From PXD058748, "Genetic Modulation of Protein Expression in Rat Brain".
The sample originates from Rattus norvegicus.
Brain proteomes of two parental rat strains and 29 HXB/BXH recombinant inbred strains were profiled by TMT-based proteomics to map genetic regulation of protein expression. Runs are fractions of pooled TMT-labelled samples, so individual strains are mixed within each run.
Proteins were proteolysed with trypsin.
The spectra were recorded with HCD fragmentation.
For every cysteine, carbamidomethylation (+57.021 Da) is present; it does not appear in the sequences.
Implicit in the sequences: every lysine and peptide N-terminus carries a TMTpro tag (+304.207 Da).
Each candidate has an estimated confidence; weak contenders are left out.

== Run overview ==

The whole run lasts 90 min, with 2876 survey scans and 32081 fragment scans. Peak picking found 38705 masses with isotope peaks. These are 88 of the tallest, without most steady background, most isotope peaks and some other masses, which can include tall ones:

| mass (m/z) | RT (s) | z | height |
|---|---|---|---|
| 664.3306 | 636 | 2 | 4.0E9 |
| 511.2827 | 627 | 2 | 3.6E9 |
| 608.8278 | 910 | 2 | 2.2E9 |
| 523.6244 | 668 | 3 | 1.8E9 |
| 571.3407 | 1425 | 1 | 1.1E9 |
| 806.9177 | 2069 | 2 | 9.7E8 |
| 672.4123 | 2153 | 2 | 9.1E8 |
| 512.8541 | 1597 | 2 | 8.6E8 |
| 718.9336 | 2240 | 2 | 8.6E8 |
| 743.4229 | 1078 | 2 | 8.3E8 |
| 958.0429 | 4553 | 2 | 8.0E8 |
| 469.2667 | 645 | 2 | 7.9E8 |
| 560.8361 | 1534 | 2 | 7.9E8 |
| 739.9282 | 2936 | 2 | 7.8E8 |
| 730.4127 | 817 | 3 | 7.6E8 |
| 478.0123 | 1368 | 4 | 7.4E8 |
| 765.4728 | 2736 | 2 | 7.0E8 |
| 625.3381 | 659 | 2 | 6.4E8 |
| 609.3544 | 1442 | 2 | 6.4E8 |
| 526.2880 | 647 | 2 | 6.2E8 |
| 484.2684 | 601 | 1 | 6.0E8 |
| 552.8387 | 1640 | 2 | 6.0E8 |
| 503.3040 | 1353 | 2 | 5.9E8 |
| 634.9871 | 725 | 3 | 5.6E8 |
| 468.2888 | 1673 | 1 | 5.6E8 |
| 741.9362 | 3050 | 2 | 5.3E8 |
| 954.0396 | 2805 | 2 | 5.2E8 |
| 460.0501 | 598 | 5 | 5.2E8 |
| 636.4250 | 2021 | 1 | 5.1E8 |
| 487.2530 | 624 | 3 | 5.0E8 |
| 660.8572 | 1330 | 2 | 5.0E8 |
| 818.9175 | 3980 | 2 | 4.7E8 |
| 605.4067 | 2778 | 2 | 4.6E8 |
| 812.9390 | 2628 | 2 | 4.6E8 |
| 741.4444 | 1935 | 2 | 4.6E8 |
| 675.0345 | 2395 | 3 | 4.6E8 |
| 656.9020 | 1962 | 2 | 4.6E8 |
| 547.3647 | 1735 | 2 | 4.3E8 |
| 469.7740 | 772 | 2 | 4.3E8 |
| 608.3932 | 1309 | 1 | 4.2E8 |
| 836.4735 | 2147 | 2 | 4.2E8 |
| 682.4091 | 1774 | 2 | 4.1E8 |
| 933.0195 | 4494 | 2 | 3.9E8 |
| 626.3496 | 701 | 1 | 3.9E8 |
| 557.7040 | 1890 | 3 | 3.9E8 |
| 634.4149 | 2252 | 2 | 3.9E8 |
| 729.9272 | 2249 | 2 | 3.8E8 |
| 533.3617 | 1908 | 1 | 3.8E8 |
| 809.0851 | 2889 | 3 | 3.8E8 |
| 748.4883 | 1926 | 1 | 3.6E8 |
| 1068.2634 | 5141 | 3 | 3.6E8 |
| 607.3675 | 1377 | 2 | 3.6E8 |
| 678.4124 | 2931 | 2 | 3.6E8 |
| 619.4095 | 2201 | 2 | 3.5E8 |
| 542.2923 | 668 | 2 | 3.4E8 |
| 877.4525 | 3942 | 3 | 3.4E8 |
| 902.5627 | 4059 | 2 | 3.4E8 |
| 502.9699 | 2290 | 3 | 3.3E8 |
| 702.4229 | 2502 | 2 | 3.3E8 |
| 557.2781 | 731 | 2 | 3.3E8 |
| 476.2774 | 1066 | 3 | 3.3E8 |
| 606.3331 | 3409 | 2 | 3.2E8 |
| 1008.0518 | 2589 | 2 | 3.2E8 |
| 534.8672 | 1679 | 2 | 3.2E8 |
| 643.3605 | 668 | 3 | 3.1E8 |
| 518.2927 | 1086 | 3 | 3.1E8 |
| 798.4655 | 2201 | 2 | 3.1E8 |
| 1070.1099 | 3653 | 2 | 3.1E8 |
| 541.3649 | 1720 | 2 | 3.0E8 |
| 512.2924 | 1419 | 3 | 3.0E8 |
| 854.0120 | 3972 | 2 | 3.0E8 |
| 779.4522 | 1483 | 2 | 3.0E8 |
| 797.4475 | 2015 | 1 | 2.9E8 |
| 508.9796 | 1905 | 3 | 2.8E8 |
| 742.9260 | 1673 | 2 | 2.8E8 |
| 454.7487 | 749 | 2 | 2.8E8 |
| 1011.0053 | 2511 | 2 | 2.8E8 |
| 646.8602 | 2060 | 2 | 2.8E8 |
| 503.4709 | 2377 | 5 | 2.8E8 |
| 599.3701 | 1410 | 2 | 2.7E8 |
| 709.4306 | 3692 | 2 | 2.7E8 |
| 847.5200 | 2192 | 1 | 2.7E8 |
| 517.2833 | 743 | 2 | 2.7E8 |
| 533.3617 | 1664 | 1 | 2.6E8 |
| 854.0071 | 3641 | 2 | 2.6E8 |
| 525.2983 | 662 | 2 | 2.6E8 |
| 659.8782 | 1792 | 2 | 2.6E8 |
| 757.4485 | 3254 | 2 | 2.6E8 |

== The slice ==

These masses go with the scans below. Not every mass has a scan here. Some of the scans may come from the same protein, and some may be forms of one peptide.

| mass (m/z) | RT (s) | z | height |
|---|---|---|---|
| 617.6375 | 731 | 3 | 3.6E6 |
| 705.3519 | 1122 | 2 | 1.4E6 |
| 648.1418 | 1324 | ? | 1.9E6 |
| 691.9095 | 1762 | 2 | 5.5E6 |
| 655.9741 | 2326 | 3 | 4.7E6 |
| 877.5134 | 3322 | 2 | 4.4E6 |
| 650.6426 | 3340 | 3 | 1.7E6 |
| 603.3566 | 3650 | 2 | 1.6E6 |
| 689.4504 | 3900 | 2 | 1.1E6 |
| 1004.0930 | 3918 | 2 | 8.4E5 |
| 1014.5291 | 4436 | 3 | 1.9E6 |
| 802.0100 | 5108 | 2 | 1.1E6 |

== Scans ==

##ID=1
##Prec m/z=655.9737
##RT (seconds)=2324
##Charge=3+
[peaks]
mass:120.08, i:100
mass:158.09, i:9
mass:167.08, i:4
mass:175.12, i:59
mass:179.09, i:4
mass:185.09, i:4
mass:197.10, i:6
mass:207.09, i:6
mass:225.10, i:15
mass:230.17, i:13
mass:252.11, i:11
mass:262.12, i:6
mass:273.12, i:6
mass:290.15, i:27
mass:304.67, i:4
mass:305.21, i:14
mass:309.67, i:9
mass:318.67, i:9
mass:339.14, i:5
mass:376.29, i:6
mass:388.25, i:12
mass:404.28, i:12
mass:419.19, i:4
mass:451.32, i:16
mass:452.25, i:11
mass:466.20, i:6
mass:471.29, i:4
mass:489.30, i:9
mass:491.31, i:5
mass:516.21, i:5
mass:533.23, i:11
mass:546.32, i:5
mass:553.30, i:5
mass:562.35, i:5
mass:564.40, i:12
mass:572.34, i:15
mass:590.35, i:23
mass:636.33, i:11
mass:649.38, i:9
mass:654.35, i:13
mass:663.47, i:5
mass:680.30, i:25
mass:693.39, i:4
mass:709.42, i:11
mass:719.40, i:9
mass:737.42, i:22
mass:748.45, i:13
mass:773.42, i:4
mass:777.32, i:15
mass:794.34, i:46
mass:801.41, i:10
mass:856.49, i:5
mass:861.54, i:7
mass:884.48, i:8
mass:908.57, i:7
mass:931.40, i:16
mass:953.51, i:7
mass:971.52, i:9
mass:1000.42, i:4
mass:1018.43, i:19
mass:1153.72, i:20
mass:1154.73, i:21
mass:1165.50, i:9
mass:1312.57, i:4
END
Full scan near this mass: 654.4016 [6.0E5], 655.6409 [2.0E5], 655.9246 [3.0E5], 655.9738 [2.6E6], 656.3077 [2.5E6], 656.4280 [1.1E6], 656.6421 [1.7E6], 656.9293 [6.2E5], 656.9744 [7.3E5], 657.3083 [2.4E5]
Labelled peaks:
120.08 immonium F
158.09 y1-NH3
175.12 y1
197.10 int SH-CO
207.09 int SH-H2O
225.10 int SH
252.11 int HN
262.12 int NF
273.12 y2-NH3
290.15 y2
305.21 cleaved tag
339.14 int SHN
419.19 y3
452.25 b1
466.20 y7²⁺
489.30 b2-CH4SO
516.21 y4-NH3
533.23 y4
553.30 b2
590.35 b3-CH4SO
636.33 b3-H2O
654.35 b3
680.30 y5
737.42 b4-CH4SO
773.42 a4
777.32 y6-NH3
794.34 y6
801.41 b4
884.48 b5-CH4SO
931.40 y7
971.52 b6-CH4SO
1000.42 y8-H2O
1018.43 y8
1165.50 y9
1312.57 y10
Ranked matches: {"M[Oxidation]TTFFSHNFNEDR": "almost certain, 99%"}

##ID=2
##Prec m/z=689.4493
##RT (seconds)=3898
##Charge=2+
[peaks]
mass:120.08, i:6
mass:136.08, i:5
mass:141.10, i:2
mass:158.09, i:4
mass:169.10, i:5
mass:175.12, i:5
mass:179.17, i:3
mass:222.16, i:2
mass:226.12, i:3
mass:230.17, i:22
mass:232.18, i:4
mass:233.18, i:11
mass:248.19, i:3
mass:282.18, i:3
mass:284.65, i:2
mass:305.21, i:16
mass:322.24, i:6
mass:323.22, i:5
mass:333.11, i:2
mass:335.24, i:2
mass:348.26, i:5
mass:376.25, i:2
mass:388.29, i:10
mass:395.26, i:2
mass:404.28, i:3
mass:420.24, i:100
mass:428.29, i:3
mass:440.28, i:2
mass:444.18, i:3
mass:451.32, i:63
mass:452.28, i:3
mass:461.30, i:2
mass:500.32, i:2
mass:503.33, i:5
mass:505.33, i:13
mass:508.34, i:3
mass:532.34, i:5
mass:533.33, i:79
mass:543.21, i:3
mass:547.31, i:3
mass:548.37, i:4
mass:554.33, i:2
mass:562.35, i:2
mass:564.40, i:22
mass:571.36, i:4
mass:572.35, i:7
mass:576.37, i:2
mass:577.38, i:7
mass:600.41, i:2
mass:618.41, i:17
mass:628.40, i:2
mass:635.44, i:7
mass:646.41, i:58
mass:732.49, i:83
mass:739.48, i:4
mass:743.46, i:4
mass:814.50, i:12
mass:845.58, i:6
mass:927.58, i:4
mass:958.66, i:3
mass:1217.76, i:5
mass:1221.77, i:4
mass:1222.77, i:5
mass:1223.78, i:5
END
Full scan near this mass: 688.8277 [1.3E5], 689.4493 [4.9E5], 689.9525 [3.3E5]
Labelled peaks:
141.10 int PA-CO
169.10 int PA
282.18 int LPA
305.21 cleaved tag
395.26 int LLPA
420.24 b1
451.32 y1
505.33 a2
533.33 b2
564.40 y2
618.41 a3
628.40 b3-H2O
635.44 y3
646.41 b3
732.49 y4
743.46 b4
814.50 b5
845.58 y5
927.58 b6
958.66 y6
Ranked matches: {"DLLPAIK": "about even, 50%", "DILPAIK": "about even, 50%"}

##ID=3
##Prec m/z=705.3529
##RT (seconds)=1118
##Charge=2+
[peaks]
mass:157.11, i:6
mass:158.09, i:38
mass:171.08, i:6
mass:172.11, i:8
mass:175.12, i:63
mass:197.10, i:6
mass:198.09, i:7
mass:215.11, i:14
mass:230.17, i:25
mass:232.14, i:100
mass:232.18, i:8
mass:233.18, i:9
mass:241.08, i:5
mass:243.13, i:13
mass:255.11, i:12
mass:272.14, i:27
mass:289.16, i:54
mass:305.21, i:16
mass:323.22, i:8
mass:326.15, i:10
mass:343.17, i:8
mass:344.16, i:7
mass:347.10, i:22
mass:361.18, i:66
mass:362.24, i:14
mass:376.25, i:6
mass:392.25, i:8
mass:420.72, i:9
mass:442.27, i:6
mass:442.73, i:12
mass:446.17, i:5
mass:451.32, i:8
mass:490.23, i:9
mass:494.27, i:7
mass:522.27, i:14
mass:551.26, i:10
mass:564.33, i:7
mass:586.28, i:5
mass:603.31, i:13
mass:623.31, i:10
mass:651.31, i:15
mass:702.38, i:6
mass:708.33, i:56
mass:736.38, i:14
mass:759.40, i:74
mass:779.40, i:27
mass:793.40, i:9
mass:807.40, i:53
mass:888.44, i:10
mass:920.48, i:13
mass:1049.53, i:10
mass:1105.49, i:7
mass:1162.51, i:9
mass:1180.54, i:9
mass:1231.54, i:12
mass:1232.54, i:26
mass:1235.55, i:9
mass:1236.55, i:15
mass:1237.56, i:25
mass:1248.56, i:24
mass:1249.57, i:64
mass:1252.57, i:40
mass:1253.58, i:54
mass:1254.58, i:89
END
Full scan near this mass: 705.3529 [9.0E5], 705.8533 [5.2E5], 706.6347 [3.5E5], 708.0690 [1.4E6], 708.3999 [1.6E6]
Labelled peaks:
157.11 y1-H2O
158.09 y1-NH3
175.12 y1
215.11 y2-NH3
232.14 y2
243.13 int LE
305.21 cleaved tag
343.17 y3-H2O
344.16 y3-NH3
347.10 int CEG
361.18 y3
362.24 b1
446.17 int CEGV
490.23 y4
494.27 a2
522.27 b2
586.28 y5-NH3
603.31 y5
623.31 a3
651.31 b3
702.38 y6
708.33 b4
759.40 y7
779.40 a5
807.40 b5
888.44 y8
920.48 b6
1049.53 b7
Ranked matches: {"GCEGVLEEGR": "almost certain, 99%"}

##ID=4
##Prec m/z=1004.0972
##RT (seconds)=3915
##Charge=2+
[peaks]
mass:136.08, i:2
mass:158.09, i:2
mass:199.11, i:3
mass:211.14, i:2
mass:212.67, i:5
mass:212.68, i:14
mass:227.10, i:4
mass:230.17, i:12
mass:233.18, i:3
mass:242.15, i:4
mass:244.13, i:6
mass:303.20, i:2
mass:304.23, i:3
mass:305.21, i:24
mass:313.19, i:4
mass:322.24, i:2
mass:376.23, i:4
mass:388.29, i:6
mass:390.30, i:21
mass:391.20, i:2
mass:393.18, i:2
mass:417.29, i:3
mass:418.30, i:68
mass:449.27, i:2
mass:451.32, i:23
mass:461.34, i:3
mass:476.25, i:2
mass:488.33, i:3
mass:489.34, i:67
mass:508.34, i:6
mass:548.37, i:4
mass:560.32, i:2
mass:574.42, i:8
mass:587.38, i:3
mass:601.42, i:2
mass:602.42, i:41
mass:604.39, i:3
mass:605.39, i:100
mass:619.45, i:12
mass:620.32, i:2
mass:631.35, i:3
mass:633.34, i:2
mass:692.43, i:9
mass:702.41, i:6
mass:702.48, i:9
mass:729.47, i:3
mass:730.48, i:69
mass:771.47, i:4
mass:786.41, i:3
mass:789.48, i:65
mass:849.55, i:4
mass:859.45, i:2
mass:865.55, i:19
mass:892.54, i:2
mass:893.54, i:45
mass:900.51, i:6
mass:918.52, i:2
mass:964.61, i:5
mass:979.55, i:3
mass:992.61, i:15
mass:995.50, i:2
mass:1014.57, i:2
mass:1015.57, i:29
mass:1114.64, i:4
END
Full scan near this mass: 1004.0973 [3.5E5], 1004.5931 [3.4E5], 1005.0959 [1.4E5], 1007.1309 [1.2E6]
Labelled peaks:
136.08 immonium Y
199.11 int PE-CO
227.10 int PE
242.15 int LQ
305.21 cleaved tag
313.19 int ALQ
390.30 a1
391.20 int QYV
418.30 b1
451.32 y1
461.34 a2
476.25 int ALQY
489.34 b2
508.34 y2
574.42 a3
587.38 y3-H2O
602.42 b3
605.39 y3
692.43 y4
702.48 a4
730.48 b4
771.47 y5-H2O
789.48 y5
865.55 a5
893.54 b5
900.51 y6-H2O
918.52 y6
964.61 a6
992.61 b6
1015.57 y7
1114.64 y8
Ranked matches: {"LALQYVPEPSPGK": "highly likely, 90%"}

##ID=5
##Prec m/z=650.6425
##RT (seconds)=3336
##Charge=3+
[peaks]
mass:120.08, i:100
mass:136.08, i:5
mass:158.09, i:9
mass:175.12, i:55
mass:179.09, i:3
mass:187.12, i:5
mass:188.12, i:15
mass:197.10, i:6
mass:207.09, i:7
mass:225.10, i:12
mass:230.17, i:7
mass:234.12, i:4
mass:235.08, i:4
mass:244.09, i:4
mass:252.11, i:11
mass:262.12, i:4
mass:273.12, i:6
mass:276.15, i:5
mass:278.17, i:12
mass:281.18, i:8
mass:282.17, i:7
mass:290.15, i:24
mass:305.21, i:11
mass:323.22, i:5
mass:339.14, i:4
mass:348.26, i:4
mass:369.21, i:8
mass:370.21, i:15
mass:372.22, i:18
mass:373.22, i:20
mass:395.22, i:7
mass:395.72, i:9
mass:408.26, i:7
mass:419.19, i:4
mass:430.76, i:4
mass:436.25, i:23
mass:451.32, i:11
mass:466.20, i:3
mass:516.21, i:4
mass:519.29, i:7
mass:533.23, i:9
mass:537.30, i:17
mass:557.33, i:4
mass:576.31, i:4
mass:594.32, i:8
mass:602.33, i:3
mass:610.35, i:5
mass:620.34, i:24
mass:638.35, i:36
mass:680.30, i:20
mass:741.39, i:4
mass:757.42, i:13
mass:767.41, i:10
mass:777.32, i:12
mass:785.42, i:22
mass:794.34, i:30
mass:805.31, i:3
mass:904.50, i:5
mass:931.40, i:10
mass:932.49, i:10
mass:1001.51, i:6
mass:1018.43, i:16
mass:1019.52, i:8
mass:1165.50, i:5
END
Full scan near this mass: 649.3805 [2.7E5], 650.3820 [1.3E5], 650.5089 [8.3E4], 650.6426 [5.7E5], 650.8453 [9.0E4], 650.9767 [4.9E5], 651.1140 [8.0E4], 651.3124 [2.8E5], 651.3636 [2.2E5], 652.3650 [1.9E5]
Compared with scan 1, this peptide measures about 15.99 Da lighter. Shared peaks include scan 1's y3, y4, y5, y6, y7, y7²⁺, y8 and y9. Moved by the same mass: that scan's b1 to 436.25, b2 to 537.30, b3 to 638.35, b4 to 785.42.
Labelled peaks:
120.08 immonium F
158.09 y1-NH3
175.12 y1
197.10 int SH-CO
207.09 int SH-H2O
225.10 int SH
234.12 int NF-CO
244.09 int NE
252.11 int HN
262.12 int NF
273.12 y2-NH3
290.15 y2
305.21 cleaved tag
339.14 int SHN
408.26 a1
419.19 y3
436.25 b1
466.20 y7²⁺
516.21 y4-NH3
519.29 b2-H2O
533.23 y4
537.30 b2
610.35 a3
620.34 b3-H2O
638.35 b3
680.30 y5
757.42 a4
767.41 b4-H2O
777.32 y6-NH3
785.42 b4
794.34 y6
904.50 a5
931.40 y7
932.49 b5
1001.51 b6-H2O
1018.43 y8
1019.52 b6
1165.50 y9
Ranked matches: {"MTTFFSHNFNEDR": "almost certain, 99%"}

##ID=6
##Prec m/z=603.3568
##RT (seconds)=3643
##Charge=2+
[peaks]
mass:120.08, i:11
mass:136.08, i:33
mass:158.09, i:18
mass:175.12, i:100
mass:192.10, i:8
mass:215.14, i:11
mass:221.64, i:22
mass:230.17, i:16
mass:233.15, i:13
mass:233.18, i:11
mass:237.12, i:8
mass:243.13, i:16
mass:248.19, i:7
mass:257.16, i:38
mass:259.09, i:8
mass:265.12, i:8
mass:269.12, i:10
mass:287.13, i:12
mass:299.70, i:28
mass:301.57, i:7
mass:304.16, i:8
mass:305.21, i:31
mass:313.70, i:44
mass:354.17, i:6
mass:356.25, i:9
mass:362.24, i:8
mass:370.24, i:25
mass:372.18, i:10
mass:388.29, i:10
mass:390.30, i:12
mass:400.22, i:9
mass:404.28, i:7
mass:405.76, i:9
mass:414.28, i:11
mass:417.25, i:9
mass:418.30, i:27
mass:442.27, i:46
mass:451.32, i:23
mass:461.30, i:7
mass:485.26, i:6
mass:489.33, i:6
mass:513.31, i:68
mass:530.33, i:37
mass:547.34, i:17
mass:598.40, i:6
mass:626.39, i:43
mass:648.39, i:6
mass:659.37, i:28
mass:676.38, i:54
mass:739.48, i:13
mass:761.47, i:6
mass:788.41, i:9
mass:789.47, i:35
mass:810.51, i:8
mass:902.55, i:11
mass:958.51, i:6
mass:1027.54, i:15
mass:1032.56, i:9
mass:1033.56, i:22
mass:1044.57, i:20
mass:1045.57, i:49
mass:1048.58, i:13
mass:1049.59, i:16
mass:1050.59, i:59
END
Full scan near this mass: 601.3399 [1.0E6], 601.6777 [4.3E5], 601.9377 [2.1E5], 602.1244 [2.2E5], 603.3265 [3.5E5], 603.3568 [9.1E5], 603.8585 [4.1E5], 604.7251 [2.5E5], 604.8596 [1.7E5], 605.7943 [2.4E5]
Labelled peaks:
158.09 y1-NH3
175.12 y1
287.13 y2-NH3
304.16 y2
305.21 cleaved tag
354.17 int EEL-H2O
372.18 int EEL
390.30 a1
400.22 y3-NH3
417.25 y3
418.30 b1
485.26 int EELL
530.33 y4
547.34 b2
648.39 a3
659.37 y5
676.38 b3
761.47 a4
788.41 y6
789.47 b4
902.55 b5
Ranked matches: {"IEELLER": "more likely than not, 75%", "IEELIER": "less likely, 10%", "LEELLER": "less likely, 10%"}

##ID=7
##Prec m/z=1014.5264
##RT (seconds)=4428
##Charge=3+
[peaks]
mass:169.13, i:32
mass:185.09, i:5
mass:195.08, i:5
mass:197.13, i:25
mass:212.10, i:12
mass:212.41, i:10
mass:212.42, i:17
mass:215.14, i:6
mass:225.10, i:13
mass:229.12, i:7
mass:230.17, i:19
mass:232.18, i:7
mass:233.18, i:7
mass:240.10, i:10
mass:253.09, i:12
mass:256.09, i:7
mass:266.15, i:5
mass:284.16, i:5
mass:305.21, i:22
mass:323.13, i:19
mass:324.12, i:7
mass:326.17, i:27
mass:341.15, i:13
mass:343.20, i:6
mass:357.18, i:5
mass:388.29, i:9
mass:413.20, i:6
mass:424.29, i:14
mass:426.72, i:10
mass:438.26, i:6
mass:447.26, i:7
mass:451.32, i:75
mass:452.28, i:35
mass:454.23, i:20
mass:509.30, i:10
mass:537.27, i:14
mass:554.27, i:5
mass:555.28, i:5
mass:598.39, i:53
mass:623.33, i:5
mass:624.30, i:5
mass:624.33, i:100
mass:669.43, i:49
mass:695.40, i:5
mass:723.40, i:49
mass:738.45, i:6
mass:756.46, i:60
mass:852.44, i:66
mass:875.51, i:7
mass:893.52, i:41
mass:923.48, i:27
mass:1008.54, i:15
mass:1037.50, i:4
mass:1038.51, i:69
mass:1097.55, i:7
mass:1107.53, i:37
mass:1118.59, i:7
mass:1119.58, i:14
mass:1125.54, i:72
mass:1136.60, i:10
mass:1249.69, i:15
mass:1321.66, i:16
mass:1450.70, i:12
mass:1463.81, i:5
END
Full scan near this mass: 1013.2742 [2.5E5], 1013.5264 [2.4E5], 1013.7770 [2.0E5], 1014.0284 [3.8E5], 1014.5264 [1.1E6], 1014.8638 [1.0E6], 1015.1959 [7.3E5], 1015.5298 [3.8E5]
Labelled peaks:
169.13 int PV-CO
185.09 int SP
197.13 int PV
215.14 int TI
225.10 int HS
229.12 int VE
253.09 int DH
266.15 int SPV-H2O
284.16 int SPV
305.21 cleaved tag
326.17 int PVE
343.20 int QTI
357.18 int VEQ
413.20 int SPVE
424.29 a1
438.26 y5-H2O²⁺
447.26 y5²⁺
451.32 y1
452.28 b1
454.23 int PVEQ
509.30 b2
555.28 int PVEQT
598.39 y2
624.33 b3
669.43 y3
695.40 a4
723.40 b4
738.45 y4-H2O
756.46 y4
852.44 b5
875.51 y5-H2O
893.52 y5
923.48 b6
1008.54 y6
1038.51 b7
1097.55 a8
1107.53 b8-H2O
1118.59 y7-H2O
1119.58 y7-NH3
1125.54 b8
1136.60 y7
1249.69 y8
1321.66 b10
1450.70 b11
1463.81 y10
Ranked matches: {"FGDVEADSPVEQTIIQDHSAFK": "almost certain, 99%"}

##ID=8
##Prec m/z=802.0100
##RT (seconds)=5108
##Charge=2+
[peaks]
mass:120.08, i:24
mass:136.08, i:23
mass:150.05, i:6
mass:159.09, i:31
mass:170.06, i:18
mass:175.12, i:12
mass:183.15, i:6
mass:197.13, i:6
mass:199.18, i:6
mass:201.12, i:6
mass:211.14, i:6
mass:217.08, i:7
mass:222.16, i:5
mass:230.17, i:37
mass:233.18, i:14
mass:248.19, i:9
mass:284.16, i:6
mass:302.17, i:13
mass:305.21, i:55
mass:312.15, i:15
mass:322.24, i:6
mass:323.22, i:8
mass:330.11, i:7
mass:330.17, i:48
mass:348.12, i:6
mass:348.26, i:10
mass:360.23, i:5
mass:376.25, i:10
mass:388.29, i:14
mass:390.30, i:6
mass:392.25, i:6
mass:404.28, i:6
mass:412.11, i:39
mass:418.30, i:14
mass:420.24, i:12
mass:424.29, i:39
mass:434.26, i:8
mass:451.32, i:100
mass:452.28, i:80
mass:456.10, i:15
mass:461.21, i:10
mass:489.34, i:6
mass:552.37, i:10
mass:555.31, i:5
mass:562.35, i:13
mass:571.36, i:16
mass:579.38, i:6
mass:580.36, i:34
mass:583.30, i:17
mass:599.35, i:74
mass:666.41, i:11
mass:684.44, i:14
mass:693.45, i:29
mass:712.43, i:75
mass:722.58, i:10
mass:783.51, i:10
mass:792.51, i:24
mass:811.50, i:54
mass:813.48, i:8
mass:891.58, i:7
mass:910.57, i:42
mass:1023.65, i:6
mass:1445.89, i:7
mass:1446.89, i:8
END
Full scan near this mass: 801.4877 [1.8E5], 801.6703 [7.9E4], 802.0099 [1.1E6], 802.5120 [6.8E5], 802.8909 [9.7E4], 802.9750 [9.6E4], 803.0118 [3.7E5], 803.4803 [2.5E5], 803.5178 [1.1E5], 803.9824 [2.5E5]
Labelled peaks:
120.08 immonium F
305.21 cleaved tag
360.23 int FLV
424.29 a1
451.32 y1
452.28 b1
562.35 y2-H2O
571.36 a2
580.36 y2
599.35 b2
684.44 a3
693.45 y3
712.43 b3
783.51 a4
792.51 y4
811.50 b4
891.58 y5
910.57 b5
1023.65 b6
Ranked matches: {"FFLVVIEK": "almost certain, 99%"}

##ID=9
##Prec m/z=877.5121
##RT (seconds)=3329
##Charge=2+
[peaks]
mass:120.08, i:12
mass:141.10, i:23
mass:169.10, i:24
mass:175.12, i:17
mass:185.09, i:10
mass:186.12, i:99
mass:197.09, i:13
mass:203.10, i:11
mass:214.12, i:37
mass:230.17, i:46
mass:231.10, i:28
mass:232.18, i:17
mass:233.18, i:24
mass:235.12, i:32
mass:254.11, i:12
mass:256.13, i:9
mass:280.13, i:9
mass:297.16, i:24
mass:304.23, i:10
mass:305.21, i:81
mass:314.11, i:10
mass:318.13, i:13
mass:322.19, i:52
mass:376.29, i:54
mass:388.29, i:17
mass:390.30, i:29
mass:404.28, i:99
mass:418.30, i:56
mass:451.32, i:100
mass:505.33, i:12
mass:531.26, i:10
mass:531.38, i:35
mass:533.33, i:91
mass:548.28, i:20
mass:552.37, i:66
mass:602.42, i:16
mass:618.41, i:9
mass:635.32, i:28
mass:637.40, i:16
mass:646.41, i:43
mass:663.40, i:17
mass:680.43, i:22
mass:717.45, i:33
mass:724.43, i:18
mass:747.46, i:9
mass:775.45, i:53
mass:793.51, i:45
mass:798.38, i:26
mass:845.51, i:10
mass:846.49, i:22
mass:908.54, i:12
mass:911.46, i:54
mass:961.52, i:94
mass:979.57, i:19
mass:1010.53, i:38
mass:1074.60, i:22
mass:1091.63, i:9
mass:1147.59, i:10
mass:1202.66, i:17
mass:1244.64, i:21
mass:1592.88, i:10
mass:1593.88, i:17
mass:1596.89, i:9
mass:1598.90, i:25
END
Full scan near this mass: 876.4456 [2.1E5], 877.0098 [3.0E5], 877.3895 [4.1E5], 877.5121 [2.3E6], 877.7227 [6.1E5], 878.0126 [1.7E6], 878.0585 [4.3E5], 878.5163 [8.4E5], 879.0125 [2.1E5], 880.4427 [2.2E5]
Labelled peaks:
305.21 cleaved tag
376.29 a1
404.28 b1
451.32 y1
505.33 a2
533.33 b2
552.37 y2
618.41 a3
646.41 b3
663.40 y3-NH3
680.43 y3
747.46 a4
775.45 b4
793.51 y4
846.49 b5
908.54 y5
961.52 b6
979.57 y6
1074.60 b7
1202.66 b8
Ranked matches: {"VELEADLQTK": "almost certain, 99%"}

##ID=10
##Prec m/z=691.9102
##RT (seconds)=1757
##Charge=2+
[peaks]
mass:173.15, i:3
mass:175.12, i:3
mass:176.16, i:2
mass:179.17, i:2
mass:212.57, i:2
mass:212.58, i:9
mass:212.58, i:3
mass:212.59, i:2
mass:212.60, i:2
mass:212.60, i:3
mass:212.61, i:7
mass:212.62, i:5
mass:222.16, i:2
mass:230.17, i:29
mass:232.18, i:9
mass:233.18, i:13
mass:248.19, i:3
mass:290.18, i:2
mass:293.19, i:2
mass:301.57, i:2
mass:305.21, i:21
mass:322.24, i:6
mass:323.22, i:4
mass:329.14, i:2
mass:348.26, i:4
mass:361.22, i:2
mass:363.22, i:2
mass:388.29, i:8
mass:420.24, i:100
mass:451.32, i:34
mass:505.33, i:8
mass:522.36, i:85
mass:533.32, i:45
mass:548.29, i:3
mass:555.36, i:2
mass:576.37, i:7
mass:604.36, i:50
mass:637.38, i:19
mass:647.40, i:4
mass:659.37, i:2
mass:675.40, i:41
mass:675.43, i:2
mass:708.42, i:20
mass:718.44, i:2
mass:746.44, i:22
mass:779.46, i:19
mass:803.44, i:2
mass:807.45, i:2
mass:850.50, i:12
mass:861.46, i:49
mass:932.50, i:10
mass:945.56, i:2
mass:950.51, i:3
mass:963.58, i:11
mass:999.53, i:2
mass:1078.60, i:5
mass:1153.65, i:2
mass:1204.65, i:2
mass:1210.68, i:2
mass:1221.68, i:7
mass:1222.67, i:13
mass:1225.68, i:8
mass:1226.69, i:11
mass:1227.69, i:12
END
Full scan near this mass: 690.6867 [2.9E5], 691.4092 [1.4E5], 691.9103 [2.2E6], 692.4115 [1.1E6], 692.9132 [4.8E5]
Labelled peaks:
305.21 cleaved tag
329.14 int AAAD
420.24 b1
451.32 y1
505.33 a2
522.36 y2
533.32 b2
576.37 a3
604.36 b3
637.38 y3
647.40 a4
675.40 b4
708.42 y4
718.44 a5
746.44 b5
779.46 y5
850.50 y6
861.46 b6
932.50 b7
945.56 y7-H2O
963.58 y7
Ranked matches: {"DLAAADAK": "almost certain, 99%"}

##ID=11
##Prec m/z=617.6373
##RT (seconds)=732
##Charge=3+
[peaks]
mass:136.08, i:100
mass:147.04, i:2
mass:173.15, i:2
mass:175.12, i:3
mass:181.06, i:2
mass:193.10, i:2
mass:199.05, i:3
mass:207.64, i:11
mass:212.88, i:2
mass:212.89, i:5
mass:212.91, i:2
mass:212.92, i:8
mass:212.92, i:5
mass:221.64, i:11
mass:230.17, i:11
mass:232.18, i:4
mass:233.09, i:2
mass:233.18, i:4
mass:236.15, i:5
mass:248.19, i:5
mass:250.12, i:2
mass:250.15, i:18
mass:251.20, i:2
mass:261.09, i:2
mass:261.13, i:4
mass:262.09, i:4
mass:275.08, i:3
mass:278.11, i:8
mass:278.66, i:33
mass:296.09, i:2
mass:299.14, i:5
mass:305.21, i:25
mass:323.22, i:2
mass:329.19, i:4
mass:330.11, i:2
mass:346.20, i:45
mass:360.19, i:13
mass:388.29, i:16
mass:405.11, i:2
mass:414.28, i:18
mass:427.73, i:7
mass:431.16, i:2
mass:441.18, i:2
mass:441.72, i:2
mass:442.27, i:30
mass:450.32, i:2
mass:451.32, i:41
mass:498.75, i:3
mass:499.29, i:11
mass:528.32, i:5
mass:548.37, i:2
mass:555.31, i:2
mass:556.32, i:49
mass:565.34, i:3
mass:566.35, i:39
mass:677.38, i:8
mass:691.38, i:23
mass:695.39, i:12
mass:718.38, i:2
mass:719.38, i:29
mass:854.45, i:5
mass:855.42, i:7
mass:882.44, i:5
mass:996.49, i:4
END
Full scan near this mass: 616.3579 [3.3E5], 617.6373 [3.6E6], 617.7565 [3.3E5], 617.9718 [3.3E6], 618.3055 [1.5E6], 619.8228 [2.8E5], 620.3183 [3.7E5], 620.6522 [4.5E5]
Labelled peaks:
136.08 immonium Y
221.64 b1²⁺
250.12 int YN-CO
250.15 b2²⁺
275.08 int NC
278.11 int YN
278.66 b3²⁺
305.21 cleaved tag
360.19 b4²⁺
405.11 int CED
414.28 a1
441.18 int YYN
441.72 b5²⁺
442.27 b1
451.32 y1
498.75 b6²⁺
499.29 b2
528.32 a3
556.32 b3
566.35 y2
677.38 y3-H2O
691.38 a4
695.39 y3
719.38 b4
854.45 a5
855.42 y4
882.44 b5
996.49 b6
Ranked matches: {"HGGYYNCEDK": "almost certain, 99%"}

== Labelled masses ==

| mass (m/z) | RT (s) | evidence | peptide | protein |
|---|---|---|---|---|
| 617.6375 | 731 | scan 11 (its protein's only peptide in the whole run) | HGGYYNCEDK | Fuca1 (rests on one peptide) |
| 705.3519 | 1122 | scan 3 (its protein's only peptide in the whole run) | GCEGVLEEGR | Adgrb1 (rests on one peptide) |
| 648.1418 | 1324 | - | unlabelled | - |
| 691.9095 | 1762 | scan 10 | DLAAADAK | Sytl2 |
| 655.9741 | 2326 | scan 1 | M[Oxidation]TTFFSHNFNEDR | Dmxl2 |
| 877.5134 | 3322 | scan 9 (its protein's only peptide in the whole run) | VELEADLQTK | Rilpl1 (rests on one peptide) |
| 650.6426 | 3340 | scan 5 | MTTFFSHNFNEDR | Dmxl2 |
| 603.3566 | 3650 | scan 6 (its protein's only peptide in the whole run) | IEELLER (I or L uncertain) | Fbxo41 (rests on one peptide) |
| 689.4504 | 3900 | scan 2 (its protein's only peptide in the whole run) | DLLPAIK (I or L uncertain) | Cep68 (rests on one peptide) |
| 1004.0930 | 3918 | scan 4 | LALQYVPEPSPGK | Sytl2 |
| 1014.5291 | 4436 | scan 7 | FGDVEADSPVEQTIIQDHSAFK | Dmxl2 |
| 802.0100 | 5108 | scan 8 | FFLVVIEK | Dmxl2 |

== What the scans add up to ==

- Scans 1, 5, 7 and 8: 3 peptides of Dmx-like 2 (Dmxl2, F1M3W5). These scans cover residues 894-901, 1282-1303 and 1692-1704 of its 3056 residues.
- Scans 4 and 10: 2 peptides of Synaptotagmin-like protein 2 (Sytl2, A0A8I6AM63). These scans cover residues 1875-1882 and 1995-2007 of its 2155 residues.